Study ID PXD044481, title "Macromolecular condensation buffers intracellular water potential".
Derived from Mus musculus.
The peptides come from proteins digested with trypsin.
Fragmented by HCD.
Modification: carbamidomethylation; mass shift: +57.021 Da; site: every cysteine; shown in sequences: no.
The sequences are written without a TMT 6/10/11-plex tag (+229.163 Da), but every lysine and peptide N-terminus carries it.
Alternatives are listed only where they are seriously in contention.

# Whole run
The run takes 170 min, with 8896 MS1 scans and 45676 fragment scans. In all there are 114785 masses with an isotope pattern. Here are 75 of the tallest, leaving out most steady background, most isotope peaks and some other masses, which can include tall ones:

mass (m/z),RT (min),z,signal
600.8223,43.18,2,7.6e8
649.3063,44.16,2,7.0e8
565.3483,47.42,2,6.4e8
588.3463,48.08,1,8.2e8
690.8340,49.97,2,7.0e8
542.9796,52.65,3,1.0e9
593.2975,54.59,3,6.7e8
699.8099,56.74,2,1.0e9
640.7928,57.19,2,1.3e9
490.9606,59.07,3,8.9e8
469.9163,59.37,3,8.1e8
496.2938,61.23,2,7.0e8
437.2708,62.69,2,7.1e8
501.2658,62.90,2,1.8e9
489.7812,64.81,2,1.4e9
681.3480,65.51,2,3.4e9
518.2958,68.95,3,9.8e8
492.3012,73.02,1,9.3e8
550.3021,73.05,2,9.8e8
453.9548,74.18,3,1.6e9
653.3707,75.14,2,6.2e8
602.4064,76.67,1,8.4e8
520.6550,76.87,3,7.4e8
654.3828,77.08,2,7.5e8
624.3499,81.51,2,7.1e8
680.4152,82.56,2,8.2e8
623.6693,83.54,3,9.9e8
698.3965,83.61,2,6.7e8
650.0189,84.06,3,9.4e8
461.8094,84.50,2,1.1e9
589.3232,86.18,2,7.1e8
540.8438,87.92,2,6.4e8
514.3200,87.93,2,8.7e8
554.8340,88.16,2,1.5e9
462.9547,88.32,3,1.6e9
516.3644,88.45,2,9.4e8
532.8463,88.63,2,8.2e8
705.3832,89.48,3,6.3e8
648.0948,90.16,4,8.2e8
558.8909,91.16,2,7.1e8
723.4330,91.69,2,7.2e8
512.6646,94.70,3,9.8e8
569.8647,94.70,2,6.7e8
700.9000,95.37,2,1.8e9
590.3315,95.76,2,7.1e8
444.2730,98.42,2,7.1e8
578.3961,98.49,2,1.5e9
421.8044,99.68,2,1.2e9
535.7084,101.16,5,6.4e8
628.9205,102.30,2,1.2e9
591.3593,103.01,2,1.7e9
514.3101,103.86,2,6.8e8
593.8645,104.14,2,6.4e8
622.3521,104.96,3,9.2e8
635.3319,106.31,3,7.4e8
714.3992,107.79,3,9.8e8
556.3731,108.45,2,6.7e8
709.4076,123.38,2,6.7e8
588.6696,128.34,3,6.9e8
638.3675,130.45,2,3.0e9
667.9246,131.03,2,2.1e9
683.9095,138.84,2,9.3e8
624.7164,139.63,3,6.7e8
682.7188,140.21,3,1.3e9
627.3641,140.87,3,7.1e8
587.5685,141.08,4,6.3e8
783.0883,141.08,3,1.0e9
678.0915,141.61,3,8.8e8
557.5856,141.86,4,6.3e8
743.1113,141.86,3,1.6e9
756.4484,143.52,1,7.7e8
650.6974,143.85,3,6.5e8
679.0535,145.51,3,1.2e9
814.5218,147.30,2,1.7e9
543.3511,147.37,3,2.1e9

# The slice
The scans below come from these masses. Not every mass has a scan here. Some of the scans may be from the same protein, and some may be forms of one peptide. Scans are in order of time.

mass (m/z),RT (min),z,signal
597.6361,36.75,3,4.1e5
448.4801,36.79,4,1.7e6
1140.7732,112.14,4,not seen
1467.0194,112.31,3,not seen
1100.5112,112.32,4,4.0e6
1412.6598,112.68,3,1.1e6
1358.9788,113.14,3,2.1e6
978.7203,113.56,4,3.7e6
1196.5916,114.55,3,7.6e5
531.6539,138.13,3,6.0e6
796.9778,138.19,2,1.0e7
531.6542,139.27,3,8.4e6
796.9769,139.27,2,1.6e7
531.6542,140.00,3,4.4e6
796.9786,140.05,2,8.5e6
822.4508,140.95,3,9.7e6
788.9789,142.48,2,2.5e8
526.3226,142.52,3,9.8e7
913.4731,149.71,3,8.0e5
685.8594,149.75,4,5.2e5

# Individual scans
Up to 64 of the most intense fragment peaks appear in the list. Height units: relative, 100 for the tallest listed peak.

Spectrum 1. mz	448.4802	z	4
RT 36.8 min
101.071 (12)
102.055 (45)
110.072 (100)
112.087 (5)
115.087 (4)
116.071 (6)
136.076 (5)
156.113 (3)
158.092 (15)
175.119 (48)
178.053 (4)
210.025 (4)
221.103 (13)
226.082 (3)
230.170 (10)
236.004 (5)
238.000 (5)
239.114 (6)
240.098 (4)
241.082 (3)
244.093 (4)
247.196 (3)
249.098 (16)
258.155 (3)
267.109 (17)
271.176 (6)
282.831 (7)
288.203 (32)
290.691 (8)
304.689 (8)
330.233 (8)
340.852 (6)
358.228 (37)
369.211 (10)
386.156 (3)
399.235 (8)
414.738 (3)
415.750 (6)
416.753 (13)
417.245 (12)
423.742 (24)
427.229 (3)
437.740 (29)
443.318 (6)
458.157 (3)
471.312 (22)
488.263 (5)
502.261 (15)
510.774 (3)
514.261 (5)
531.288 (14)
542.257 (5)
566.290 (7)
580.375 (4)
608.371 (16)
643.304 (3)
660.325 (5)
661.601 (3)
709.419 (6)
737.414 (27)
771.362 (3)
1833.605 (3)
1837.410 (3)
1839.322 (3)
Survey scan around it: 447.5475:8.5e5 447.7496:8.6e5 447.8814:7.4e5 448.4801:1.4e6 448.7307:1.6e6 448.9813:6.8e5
Call: QIHEHEQENELR - 0.99
Marked peaks: {"imm. H": 110.072, "y1": 175.119, "imm. E": 102.055, "b1": 358.228, "y2": 288.203, "b5^2+": 437.740, "b4": 737.414, "b2": 471.312, "int HE": 267.109, "int HE-18": 249.098, "b3": 608.371, "b6^2+": 502.261, "y1-17": 158.092, "y4": 531.288, "y3": 417.245, "imm. Q": 101.071, "tag ion": 230.170, "b4^2+": 369.211, "b3^2+": 304.689, "a1": 330.233, "y3-18": 399.235, "b7^2+": 566.290, "a2": 443.318, "a4": 709.419, "y2-17": 271.176, "int HE-28": 239.114, "imm. R-17": 112.087, "y4-17": 514.261, "y5": 660.325, "int EN": 244.093, "a3": 580.375, "int EN-18": 226.082, "y5-17": 643.304, "y6-17": 771.362}

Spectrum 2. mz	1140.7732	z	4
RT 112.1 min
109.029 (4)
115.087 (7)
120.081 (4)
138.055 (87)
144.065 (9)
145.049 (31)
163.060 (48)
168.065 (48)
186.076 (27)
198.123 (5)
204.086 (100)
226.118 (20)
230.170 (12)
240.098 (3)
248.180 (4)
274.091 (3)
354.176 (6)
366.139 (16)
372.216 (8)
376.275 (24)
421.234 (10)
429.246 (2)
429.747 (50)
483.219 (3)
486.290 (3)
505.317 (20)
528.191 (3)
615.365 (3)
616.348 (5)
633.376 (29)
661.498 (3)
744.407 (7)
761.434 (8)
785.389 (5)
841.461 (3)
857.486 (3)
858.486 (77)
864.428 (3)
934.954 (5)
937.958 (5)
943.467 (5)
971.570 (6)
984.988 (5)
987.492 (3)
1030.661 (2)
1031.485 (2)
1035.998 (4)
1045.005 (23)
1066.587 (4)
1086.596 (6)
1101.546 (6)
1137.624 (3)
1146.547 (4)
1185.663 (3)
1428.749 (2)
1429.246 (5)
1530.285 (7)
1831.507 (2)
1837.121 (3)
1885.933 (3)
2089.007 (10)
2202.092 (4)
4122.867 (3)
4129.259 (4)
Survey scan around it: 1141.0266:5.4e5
Call: YRAEFAVAN(+1702.58)DTGFVDIPQQEK at M+1 - 0.90
Marked peaks: {"HexNAc": 204.086, "HexNAc fragment": 138.055, "y5": 858.486, "y5^2+": 429.747, "HexNAc-2H2O": 168.065, "y3": 633.376, "HexNAc-H2O": 186.076, "y1": 376.275, "int PQ": 226.118, "y2": 505.317, "HexHexNAc": 366.139, "tag ion": 230.170, "y5-17^2+": 421.234, "HexNAc fragment": 144.065, "y4-18^2+": 372.216, "y4": 761.434, "y4-17": 744.407, "Y1^2+": 1530.285, "y7": 1086.596, "y6": 971.570, "int PQQ": 354.176, "y3-17": 616.348, "b15^2+": 943.467, "Y5^4+": 937.958, "int PQ-28": 198.123, "b15-17^2+": 934.954, "Y0^2+ M+1": 1429.246, "b7": 1066.587, "imm. F": 120.081, "b15": 1885.933, "y3-18": 615.365, "y5-17": 841.461, "b8": 1137.624, "y8": 1185.663, "y6^2+": 486.290, "int PQQE": 483.219, "Hex2HexNAc": 528.191, "Y0^2+": 1428.749}

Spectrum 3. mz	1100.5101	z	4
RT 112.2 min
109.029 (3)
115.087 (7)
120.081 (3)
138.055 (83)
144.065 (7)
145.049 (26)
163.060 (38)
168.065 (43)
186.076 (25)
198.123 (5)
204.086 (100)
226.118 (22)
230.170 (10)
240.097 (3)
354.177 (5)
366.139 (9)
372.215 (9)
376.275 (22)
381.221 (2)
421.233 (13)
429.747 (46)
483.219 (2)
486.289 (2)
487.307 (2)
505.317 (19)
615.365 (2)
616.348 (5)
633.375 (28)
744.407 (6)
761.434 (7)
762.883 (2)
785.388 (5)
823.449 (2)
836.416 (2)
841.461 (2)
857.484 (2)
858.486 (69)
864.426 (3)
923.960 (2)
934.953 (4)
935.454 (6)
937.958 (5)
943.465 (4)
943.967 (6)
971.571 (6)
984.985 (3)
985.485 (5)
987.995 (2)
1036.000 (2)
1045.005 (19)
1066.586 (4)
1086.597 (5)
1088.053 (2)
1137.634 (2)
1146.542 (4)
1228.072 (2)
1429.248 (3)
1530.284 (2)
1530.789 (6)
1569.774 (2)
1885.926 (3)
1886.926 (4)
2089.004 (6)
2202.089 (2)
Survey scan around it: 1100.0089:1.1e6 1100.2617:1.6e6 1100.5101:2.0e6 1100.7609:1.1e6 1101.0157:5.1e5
Call: YRAEFAVAN(+1540.53)DTGFVDIPQQEK at M+2 - 0.90
Marked peaks: {"HexNAc": 204.086, "HexNAc fragment": 138.055, "y5": 858.486, "y5^2+": 429.747, "HexNAc-2H2O": 168.065, "y3": 633.375, "HexNAc-H2O": 186.076, "int PQ": 226.118, "y1": 376.275, "y2": 505.317, "y5-17^2+": 421.233, "tag ion": 230.170, "HexHexNAc": 366.139, "y4-18^2+": 372.215, "y4": 761.434, "HexNAc fragment": 144.065, "y6": 971.571, "y4-17": 744.407, "b15-17^2+ M+1": 935.454, "Y1^2+ M+1": 1530.789, "b15^2+ M+1": 943.967, "y7": 1086.597, "int PQ-28": 198.123, "int PQQ": 354.177, "Y5^4+": 937.958, "y3-17": 616.348, "b15-17^2+": 934.953, "b15^2+": 943.465, "b7": 1066.586, "b15 M+1": 1886.926, "imm. F": 120.081, "b15": 1885.926, "Y1^2+": 1530.284, "int PQQE": 483.219, "y3-18": 615.365, "y2-18": 487.307, "y5-17": 841.461, "b12^2+": 762.883, "b13^2+": 836.416, "y4^2+": 381.221, "y6^2+": 486.289}

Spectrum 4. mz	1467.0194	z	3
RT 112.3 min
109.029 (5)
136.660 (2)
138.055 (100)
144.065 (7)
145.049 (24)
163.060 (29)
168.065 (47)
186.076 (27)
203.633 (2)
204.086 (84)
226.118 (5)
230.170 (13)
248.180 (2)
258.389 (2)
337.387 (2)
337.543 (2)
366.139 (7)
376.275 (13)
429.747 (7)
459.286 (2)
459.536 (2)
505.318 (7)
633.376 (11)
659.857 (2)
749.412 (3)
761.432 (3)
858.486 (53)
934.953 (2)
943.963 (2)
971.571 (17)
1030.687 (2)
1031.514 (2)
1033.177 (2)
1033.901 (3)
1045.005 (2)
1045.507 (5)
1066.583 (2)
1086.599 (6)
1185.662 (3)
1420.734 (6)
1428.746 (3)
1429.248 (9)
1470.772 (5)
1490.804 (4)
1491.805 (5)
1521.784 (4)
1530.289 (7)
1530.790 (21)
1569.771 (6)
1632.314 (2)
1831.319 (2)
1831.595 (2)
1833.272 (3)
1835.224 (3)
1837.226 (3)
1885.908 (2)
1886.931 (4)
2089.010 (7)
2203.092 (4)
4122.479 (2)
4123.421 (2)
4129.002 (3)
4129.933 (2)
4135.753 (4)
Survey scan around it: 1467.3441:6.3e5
Call: YRAEFAVAN(+1540.53)DTGFVDIPQQEK at M+2 - 0.90
Marked peaks: {"HexNAc fragment": 138.055, "HexNAc": 204.086, "y5": 858.486, "HexNAc-2H2O": 168.065, "HexNAc-H2O": 186.076, "Y1^2+ M+1": 1530.790, "y6": 971.571, "y1": 376.275, "tag ion": 230.170, "y3": 633.376, "Y0^2+ M+1": 1429.248, "y2": 505.318, "Y1^2+": 1530.289, "HexNAc fragment": 144.065, "y5^2+": 429.747, "HexHexNAc": 366.139, "y7": 1086.599, "int PQ": 226.118, "y11 M+1": 1491.805, "y11": 1490.804, "y4": 761.432, "Y0^2+": 1428.746, "b4": 749.412, "y8": 1185.662, "b15-17^2+": 934.953, "b7": 1066.583}

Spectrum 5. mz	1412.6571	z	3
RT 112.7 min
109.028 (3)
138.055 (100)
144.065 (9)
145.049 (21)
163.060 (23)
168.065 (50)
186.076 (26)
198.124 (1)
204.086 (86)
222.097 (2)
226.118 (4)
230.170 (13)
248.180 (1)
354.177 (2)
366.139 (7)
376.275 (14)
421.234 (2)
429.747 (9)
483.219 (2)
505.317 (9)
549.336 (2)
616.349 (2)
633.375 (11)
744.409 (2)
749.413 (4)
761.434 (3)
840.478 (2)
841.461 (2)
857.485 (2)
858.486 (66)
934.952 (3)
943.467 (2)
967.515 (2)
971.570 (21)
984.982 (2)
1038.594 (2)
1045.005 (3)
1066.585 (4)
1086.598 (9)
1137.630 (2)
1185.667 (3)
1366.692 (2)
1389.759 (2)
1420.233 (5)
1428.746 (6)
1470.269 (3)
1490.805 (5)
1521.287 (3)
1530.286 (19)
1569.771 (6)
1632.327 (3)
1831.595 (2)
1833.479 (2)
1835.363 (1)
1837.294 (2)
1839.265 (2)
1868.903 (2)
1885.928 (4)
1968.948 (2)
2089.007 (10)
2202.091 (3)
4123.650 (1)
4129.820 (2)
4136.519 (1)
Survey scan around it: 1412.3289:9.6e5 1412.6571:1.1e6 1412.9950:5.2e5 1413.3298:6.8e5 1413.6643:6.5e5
Call: YRAEFAVAN(+1378.48)DTGFVDIPQQEK at M+1 - 0.90
Marked peaks: {"HexNAc fragment": 138.055, "HexNAc": 204.086, "y5": 858.486, "HexNAc-2H2O": 168.065, "HexNAc-H2O": 186.076, "y6": 971.570, "Y1^2+": 1530.286, "y1": 376.275, "tag ion": 230.170, "y3": 633.375, "HexNAc fragment": 144.065, "y7": 1086.598, "y2": 505.317, "y5^2+": 429.747, "HexHexNAc": 366.139, "Y0^2+": 1428.746, "y11": 1490.805, "b7": 1066.585, "b4": 749.413, "int PQ": 226.118, "b15": 1885.928, "y4": 761.434, "y8": 1185.667, "b15-17^2+": 934.952, "a7": 1038.594, "b10": 1366.692, "b15^2+": 943.467, "y10": 1389.759, "b6": 967.515, "y4-17": 744.409, "b8": 1137.630, "y5-18": 840.478, "b15-17": 1868.903, "int PQQ": 354.177, "y3-17": 616.349, "y5-17^2+": 421.234, "int PQQE": 483.219, "y5-17": 841.461, "b2": 549.336, "int PQ-28": 198.124}

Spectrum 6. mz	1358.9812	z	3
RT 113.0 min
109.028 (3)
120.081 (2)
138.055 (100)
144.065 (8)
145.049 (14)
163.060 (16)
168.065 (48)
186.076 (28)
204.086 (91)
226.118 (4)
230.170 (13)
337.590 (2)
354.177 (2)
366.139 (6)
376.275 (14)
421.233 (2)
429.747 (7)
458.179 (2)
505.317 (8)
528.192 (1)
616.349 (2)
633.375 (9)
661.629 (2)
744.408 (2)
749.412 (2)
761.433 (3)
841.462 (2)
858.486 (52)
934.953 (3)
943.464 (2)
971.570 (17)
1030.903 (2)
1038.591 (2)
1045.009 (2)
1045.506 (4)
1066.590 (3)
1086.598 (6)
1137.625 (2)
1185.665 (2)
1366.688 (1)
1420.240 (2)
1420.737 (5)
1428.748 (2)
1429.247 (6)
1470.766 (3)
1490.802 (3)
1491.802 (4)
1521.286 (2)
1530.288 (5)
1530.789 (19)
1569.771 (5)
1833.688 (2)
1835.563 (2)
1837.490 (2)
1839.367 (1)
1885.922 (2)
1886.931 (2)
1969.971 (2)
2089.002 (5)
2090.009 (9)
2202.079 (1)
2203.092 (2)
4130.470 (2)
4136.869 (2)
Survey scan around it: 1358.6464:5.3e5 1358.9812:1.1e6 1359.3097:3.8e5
Call: YRAEFAVAN(+1216.42)DTGFVDIPQQEK at M+2 - 0.90
Marked peaks: {"HexNAc fragment": 138.055, "HexNAc": 204.086, "y5": 858.486, "HexNAc-2H2O": 168.065, "HexNAc-H2O": 186.076, "Y1^2+ M+1": 1530.789, "y6": 971.570, "y1": 376.275, "tag ion": 230.170, "y3": 633.375, "HexNAc fragment": 144.065, "y2": 505.317, "y5^2+": 429.747, "Y0^2+ M+1": 1429.247, "HexHexNAc": 366.139, "y7": 1086.598, "Y1^2+": 1530.288, "int PQ": 226.118, "y11 M+1": 1491.802, "y4": 761.433, "y11": 1490.802, "b7": 1066.590, "b15-17^2+": 934.953, "b4": 749.412, "b15 M+1": 1886.931, "Y0^2+": 1428.748, "y8": 1185.665, "y5-17^2+": 421.233, "int PQQ": 354.177, "b8": 1137.625, "imm. F": 120.081, "y4-17": 744.408, "b15": 1885.922, "a7": 1038.591, "b15^2+": 943.464, "y3-17": 616.349, "y5-17": 841.462, "Hex2HexNAc": 528.192, "b10": 1366.688}

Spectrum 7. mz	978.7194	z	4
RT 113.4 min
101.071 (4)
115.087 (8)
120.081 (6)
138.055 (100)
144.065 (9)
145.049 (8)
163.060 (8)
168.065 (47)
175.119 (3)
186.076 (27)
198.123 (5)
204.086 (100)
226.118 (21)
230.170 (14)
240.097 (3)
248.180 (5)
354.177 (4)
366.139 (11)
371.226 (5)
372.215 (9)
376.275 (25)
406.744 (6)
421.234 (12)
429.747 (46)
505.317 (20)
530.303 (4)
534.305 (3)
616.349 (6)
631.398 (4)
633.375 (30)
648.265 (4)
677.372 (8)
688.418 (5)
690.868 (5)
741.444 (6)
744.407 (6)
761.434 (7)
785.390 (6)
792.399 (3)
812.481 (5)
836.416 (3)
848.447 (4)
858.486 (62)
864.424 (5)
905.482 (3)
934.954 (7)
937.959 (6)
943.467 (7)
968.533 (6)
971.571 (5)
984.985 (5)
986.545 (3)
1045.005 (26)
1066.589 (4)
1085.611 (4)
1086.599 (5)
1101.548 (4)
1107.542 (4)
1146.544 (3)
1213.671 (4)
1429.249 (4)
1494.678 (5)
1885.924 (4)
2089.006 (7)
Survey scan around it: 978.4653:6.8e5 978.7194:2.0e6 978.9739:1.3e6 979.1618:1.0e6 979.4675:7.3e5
Call: not identified

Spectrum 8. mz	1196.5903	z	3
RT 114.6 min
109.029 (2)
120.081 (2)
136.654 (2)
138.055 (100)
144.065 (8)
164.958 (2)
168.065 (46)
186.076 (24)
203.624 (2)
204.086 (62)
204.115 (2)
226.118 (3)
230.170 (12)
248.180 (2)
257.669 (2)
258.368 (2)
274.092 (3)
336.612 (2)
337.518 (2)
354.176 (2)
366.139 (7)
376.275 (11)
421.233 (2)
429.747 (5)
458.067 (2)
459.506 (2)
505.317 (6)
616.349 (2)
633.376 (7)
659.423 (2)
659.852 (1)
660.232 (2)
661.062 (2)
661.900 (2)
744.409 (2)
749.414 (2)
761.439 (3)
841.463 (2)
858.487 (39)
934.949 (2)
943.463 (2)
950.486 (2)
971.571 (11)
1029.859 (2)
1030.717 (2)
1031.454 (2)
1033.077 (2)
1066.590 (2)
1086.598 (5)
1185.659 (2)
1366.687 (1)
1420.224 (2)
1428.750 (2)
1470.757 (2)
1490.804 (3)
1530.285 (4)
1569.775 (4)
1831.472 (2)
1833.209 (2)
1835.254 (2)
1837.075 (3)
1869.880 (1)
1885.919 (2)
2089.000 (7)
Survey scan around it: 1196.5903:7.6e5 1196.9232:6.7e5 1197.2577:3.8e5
Call: YRAEFAVAN(+730.26)DTGFVDIPQQEK at M+1 - 0.90
Marked peaks: {"HexNAc fragment": 138.055, "HexNAc": 204.086, "HexNAc-2H2O": 168.065, "y5": 858.487, "HexNAc-H2O": 186.076, "tag ion": 230.170, "y1": 376.275, "y6": 971.571, "HexNAc fragment": 144.065, "y3": 633.376, "HexHexNAc": 366.139, "y2": 505.317, "y7": 1086.598, "y5^2+": 429.747, "Y1^2+": 1530.285, "int PQ": 226.118, "y4": 761.439, "y11": 1490.804, "b4": 749.414, "Y0^2+": 1428.750, "b7": 1066.590, "b15": 1885.919, "y8": 1185.659, "imm. F": 120.081, "y5-17^2+": 421.233, "int PQQ": 354.176, "y5-17": 841.463, "y3-17": 616.349, "y4-17": 744.409, "b15-17^2+": 934.949, "b15^2+": 943.463, "b6-17": 950.486, "b10": 1366.687}

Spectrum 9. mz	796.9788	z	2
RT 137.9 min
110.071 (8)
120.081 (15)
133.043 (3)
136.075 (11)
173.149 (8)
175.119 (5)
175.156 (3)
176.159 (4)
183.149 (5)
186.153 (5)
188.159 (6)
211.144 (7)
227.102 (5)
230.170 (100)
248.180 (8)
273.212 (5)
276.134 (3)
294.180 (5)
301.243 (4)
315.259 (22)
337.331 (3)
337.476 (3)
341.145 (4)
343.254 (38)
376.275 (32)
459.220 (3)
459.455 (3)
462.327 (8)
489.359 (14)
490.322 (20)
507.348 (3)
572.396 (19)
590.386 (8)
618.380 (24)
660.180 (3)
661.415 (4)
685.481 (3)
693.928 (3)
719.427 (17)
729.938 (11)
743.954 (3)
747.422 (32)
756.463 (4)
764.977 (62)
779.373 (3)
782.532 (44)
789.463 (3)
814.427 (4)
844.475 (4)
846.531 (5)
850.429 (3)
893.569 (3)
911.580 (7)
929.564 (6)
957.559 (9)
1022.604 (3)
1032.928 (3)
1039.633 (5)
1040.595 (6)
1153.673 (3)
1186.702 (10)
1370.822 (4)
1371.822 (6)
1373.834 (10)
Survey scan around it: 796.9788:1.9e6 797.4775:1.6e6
Call: LFQEPLM(+15.99)LK - 0.99
Marked peaks: {"tag ion": 230.170, "precursor-64^2+": 764.977, "y5-64": 782.532, "b1": 343.254, "y1": 376.275, "b4": 747.422, "b3": 618.380, "a1": 315.259, "b2": 490.322, "y3-64": 572.396, "a4": 719.427, "imm. F": 120.081, "y2": 489.359, "y8-64": 1186.702, "b6": 957.559, "a3": 590.386, "a2": 462.327, "y6-64": 911.580, "b7-64": 1040.595, "a6": 929.564, "y5": 846.531, "y7-64": 1039.633, "b5": 844.475, "y4-64": 685.481, "b8-64": 1153.673}

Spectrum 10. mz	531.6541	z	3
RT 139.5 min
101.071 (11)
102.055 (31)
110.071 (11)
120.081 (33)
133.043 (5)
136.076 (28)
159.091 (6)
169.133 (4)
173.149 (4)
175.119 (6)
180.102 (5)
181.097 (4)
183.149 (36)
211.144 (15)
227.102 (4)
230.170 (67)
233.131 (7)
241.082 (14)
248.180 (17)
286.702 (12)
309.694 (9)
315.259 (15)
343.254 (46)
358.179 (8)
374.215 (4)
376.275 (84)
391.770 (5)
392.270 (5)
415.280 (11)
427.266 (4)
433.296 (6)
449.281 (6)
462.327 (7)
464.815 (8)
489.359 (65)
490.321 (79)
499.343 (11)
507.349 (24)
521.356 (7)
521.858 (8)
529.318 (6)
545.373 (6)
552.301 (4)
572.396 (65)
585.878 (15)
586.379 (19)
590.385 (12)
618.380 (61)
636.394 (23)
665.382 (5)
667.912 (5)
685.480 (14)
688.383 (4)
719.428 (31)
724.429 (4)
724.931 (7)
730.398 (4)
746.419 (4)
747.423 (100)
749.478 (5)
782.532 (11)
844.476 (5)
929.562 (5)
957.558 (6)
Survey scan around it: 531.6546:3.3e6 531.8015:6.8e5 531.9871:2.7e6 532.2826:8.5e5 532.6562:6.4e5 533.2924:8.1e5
The same neutral mass as scan 9, at another charge, but 2 min later. Shared peaks include that scan's b1, b2, b3, b4, b5, b6, y1 and y2.
Call: LFQEPLM(+15.99)LK - 0.99
Marked peaks: {"b4": 747.423, "y1": 376.275, "b2": 490.321, "tag ion": 230.170, "y3-64": 572.396, "y2": 489.359, "b3": 618.380, "b1": 343.254, "int PL-28": 183.149, "imm. F": 120.081, "a4": 719.428, "imm. E": 102.055, "y3": 636.394, "int PL": 211.144, "a1": 315.259, "y4-64": 685.480, "a3": 590.385, "imm. Q": 101.071, "y5-64": 782.532, "int PLM(+15.99)": 358.179, "a2": 462.327, "b6": 957.558, "a6": 929.562, "y4": 749.478, "b5": 844.476, "int EP": 227.102, "b4-17": 730.398}

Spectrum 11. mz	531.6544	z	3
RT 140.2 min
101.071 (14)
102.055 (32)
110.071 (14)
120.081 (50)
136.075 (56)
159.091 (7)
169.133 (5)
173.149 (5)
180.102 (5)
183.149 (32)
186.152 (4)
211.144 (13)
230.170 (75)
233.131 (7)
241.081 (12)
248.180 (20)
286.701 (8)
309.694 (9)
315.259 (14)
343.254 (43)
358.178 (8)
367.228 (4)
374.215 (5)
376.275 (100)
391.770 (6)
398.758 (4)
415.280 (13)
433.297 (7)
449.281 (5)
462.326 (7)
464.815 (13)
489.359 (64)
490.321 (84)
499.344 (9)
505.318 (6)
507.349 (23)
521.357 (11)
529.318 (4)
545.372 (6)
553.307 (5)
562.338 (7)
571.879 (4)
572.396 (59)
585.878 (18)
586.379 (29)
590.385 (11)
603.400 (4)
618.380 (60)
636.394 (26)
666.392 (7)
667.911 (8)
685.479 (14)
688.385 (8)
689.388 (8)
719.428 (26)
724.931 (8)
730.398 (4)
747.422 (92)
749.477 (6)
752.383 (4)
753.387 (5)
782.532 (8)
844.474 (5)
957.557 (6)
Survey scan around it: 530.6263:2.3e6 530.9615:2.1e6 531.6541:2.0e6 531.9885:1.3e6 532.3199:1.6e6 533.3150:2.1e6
Same precursor as scan 10. Shared peaks include that scan's b3, b4, b5, b6, y1, y2, y3 and y4.
Call: LFQEPLM(+15.99)LK - 0.99
Marked peaks: {"y1": 376.275, "b4": 747.422, "b2": 490.321, "tag ion": 230.170, "y2": 489.359, "b3": 618.380, "y3-64": 572.396, "imm. F": 120.081, "b1": 343.254, "int PL-28": 183.149, "imm. E": 102.055, "a4": 719.428, "y3": 636.394, "imm. Q": 101.071, "y4-64": 685.479, "a1": 315.259, "int PL": 211.144, "a3": 590.385, "y5-64": 782.532, "int PLM(+15.99)": 358.178, "a2": 462.326, "b6": 957.557, "y4": 749.477, "b5": 844.474, "b4-17": 730.398}

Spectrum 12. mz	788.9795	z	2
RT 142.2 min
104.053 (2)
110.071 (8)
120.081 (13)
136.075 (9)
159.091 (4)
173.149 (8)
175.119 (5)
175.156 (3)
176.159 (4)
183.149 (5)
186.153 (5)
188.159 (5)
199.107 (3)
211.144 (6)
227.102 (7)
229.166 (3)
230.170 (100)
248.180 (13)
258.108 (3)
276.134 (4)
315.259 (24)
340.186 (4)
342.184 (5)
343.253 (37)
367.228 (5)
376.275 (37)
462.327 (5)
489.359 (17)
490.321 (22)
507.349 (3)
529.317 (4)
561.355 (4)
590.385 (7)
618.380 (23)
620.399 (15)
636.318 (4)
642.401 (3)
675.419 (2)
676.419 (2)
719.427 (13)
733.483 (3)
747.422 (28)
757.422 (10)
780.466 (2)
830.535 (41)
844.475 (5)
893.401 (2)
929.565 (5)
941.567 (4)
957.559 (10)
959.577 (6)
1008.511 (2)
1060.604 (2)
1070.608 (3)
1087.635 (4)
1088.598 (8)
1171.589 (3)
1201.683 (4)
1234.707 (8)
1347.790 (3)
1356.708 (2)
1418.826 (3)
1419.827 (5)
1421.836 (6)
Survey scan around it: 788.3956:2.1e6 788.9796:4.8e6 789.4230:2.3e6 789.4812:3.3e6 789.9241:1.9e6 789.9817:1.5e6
Against scan 10, this peptide measures about 16.00 Da lighter. Shared peaks include scan 10's b1, b2, b3, b4, b5, b6, y1 and y2. Moved by the same mass: scan 10's y3 to 620.399, y4 to 733.483.
Call: LFQEPLMLK - 0.99
Marked peaks: {"tag ion": 230.170, "y5": 830.535, "b1": 343.253, "y1": 376.275, "b4": 747.422, "a1": 315.259, "b3": 618.380, "b2": 490.321, "y2": 489.359, "y3": 620.399, "a4": 719.427, "imm. F": 120.081, "b6": 957.559, "y8": 1234.707, "b7": 1088.598, "a3": 590.385, "int EP": 227.102, "int PL": 211.144, "y6": 959.577, "int PLM": 342.184, "a2": 462.327, "b5": 844.475, "int PL-28": 183.149, "a6": 929.565, "int FQ": 276.134, "b8": 1201.683, "y6-18": 941.567, "y7": 1087.635, "int EPL": 340.186, "y4": 733.483, "int EP-28": 199.107, "int QE": 258.108, "a7": 1060.604, "precursor-17^2+": 780.466, "imm. M": 104.053}

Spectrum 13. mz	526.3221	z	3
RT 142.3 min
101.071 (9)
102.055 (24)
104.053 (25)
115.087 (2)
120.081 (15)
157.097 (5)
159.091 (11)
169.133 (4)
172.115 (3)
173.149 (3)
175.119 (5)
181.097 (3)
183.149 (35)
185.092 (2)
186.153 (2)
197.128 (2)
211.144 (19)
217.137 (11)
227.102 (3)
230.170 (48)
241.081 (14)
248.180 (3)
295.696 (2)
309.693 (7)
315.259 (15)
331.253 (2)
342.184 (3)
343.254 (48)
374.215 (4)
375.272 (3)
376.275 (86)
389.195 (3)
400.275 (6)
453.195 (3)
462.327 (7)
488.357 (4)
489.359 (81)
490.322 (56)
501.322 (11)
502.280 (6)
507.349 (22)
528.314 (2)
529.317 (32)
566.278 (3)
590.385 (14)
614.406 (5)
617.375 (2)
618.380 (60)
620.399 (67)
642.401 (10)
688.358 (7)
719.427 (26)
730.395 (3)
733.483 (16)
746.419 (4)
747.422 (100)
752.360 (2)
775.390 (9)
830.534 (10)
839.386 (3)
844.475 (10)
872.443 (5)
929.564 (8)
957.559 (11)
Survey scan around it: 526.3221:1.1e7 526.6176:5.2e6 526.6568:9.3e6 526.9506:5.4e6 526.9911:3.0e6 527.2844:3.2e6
The same neutral mass as scan 12, in a different charge state and at about the same time. The peaks in common include that scan's b4, b5, b6, y1, y2, y3, y4 and y5.
Call: LFQEPLMLK - 0.99
Marked peaks: {"b4": 747.422, "y1": 376.275, "y2": 489.359, "y3": 620.399, "b3": 618.380, "b2": 490.322, "tag ion": 230.170, "b1": 343.254, "int PL-28": 183.149, "a4": 719.427, "imm. M": 104.053, "imm. E": 102.055, "int PL": 211.144, "y4": 733.483, "imm. F": 120.081, "a1": 315.259, "a3": 590.385, "b6": 957.559, "y5": 830.534, "b5": 844.475, "imm. Q": 101.071, "a6": 929.564, "a2": 462.327, "int PLM": 342.184, "b4-17": 730.395, "int EP": 227.102}

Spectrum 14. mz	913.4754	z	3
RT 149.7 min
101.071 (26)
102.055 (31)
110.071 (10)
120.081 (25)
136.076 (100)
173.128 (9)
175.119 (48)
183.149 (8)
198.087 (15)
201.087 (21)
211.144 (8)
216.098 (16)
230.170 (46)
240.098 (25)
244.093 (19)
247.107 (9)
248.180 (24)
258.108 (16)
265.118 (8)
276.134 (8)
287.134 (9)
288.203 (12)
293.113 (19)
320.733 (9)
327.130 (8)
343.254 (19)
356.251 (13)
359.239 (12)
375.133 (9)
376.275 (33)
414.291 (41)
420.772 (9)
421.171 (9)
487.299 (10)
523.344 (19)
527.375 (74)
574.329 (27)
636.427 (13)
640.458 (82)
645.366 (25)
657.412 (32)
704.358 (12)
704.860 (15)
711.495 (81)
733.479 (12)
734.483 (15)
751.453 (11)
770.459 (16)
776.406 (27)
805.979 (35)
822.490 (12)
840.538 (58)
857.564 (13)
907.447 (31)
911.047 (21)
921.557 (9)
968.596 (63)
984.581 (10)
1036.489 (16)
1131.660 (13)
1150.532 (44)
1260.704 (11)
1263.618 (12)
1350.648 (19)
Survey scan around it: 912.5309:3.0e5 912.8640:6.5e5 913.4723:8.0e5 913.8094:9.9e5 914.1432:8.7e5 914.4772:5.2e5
Call: LAILAEQYEQSINEMMASQALR - 0.99
Marked peaks: {"imm. Y": 136.076, "b4": 640.458, "b5": 711.495, "b3": 527.375, "b7": 968.596, "b6": 840.538, "y1": 175.119, "tag ion": 230.170, "y10": 1150.532, "b2": 414.291, "imm. E": 102.055, "y8": 907.447, "y7": 776.406, "y5": 574.329, "imm. Q": 101.071, "int EQ-18": 240.098, "y6": 645.366, "int AE": 201.087, "b1": 343.254, "int NE": 244.093, "int YE": 293.113, "y12": 1350.648, "y9": 1036.489, "int EQ": 258.108, "int QS": 216.098, "int QS-18": 198.087, "b8": 1131.660, "y11": 1263.618, "y3": 359.239, "y2": 288.203, "b9": 1260.704, "y4": 487.299, "int ASQ": 287.134, "int EQY": 421.171, "int NEM": 375.133, "int YE-28": 265.118}

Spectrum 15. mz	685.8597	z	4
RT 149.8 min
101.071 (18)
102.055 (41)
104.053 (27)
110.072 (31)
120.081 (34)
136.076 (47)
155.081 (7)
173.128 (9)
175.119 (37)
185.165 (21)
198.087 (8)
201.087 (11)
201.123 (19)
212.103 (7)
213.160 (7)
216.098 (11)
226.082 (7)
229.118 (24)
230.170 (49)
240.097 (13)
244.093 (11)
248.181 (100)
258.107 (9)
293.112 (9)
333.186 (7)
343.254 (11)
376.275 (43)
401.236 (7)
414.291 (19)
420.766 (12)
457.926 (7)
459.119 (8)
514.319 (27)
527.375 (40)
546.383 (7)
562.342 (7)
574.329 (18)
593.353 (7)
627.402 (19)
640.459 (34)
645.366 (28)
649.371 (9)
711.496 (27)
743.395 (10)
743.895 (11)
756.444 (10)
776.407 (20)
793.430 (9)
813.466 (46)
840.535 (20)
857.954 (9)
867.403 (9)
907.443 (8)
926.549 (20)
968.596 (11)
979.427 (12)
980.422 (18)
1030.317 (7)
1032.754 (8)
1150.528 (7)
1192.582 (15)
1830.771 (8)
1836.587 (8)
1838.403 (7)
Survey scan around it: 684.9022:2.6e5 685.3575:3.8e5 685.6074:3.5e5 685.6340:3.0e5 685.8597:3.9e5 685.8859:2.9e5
Call: LAILAEQYEQSINEMMASQALR at M+2 - 0.98
Marked peaks: {"tag ion": 230.170, "imm. Y": 136.076, "imm. E": 102.055, "b3": 527.375, "y1": 175.119, "b4": 640.459, "y6": 645.366, "imm. M": 104.053, "b5": 711.496, "y7": 776.407, "b6": 840.535, "b2": 414.291, "imm. Q": 101.071, "y5": 574.329, "b7": 968.596, "b1": 343.254, "y8": 907.443, "y10": 1150.528}

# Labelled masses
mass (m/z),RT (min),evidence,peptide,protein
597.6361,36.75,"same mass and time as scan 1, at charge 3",QIHEHEQENELR,Taok3
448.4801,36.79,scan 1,QIHEHEQENELR,Taok3
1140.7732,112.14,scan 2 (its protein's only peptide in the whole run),YRAEFAVAN(+1702.58)DTGFVDIPQQEK at M+1,Ctsl (rests on one peptide)
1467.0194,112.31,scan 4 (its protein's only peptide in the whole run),YRAEFAVAN(+1540.53)DTGFVDIPQQEK at M+2,Ctsl (rests on one peptide)
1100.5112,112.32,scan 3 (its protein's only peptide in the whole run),YRAEFAVAN(+1540.53)DTGFVDIPQQEK at M+2,Ctsl (rests on one peptide)
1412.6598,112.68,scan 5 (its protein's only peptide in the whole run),YRAEFAVAN(+1378.48)DTGFVDIPQQEK at M+1,Ctsl (rests on one peptide)
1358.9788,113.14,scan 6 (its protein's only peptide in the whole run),YRAEFAVAN(+1216.42)DTGFVDIPQQEK at M+2,Ctsl (rests on one peptide)
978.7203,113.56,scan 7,unassigned,-
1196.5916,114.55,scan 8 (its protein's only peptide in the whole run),YRAEFAVAN(+730.26)DTGFVDIPQQEK at M+1,Ctsl (rests on one peptide)
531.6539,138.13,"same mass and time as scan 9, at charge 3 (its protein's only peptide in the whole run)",LFQEPLM(+15.99)LK,Ctsl (rests on one peptide)
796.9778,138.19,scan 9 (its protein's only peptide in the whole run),LFQEPLM(+15.99)LK,Ctsl (rests on one peptide)
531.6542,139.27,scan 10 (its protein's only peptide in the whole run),LFQEPLM(+15.99)LK,Ctsl (rests on one peptide)
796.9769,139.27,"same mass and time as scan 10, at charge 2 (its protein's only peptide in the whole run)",LFQEPLM(+15.99)LK,Ctsl (rests on one peptide)
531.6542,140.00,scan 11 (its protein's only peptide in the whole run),LFQEPLM(+15.99)LK,Ctsl (rests on one peptide)
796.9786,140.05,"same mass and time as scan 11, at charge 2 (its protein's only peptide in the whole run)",LFQEPLM(+15.99)LK,Ctsl (rests on one peptide)
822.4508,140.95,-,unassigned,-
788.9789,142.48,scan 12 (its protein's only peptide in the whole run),LFQEPLMLK,Ctsl (rests on one peptide)
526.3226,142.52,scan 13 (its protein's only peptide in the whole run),LFQEPLMLK,Ctsl (rests on one peptide)
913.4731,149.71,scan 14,LAILAEQYEQSINEMMASQALR,Taok3
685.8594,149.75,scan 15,LAILAEQYEQSINEMMASQALR at M+2,Taok3

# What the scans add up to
- Scans 1, 14 and 15: 2 peptides of Serine/threonine-protein kinase TAO3 (Taok3, Q8BYC6). These scans cover residues 447-458 and 765-786 of its 898 residues.
- Scans 2, 3, 4, 5, 6, 8, 9, 10, 11, 12 and 13: 2 peptides of Procathepsin L (Ctsl, P06797). These scans cover residues 105-113 and 213-233 of its 334 residues.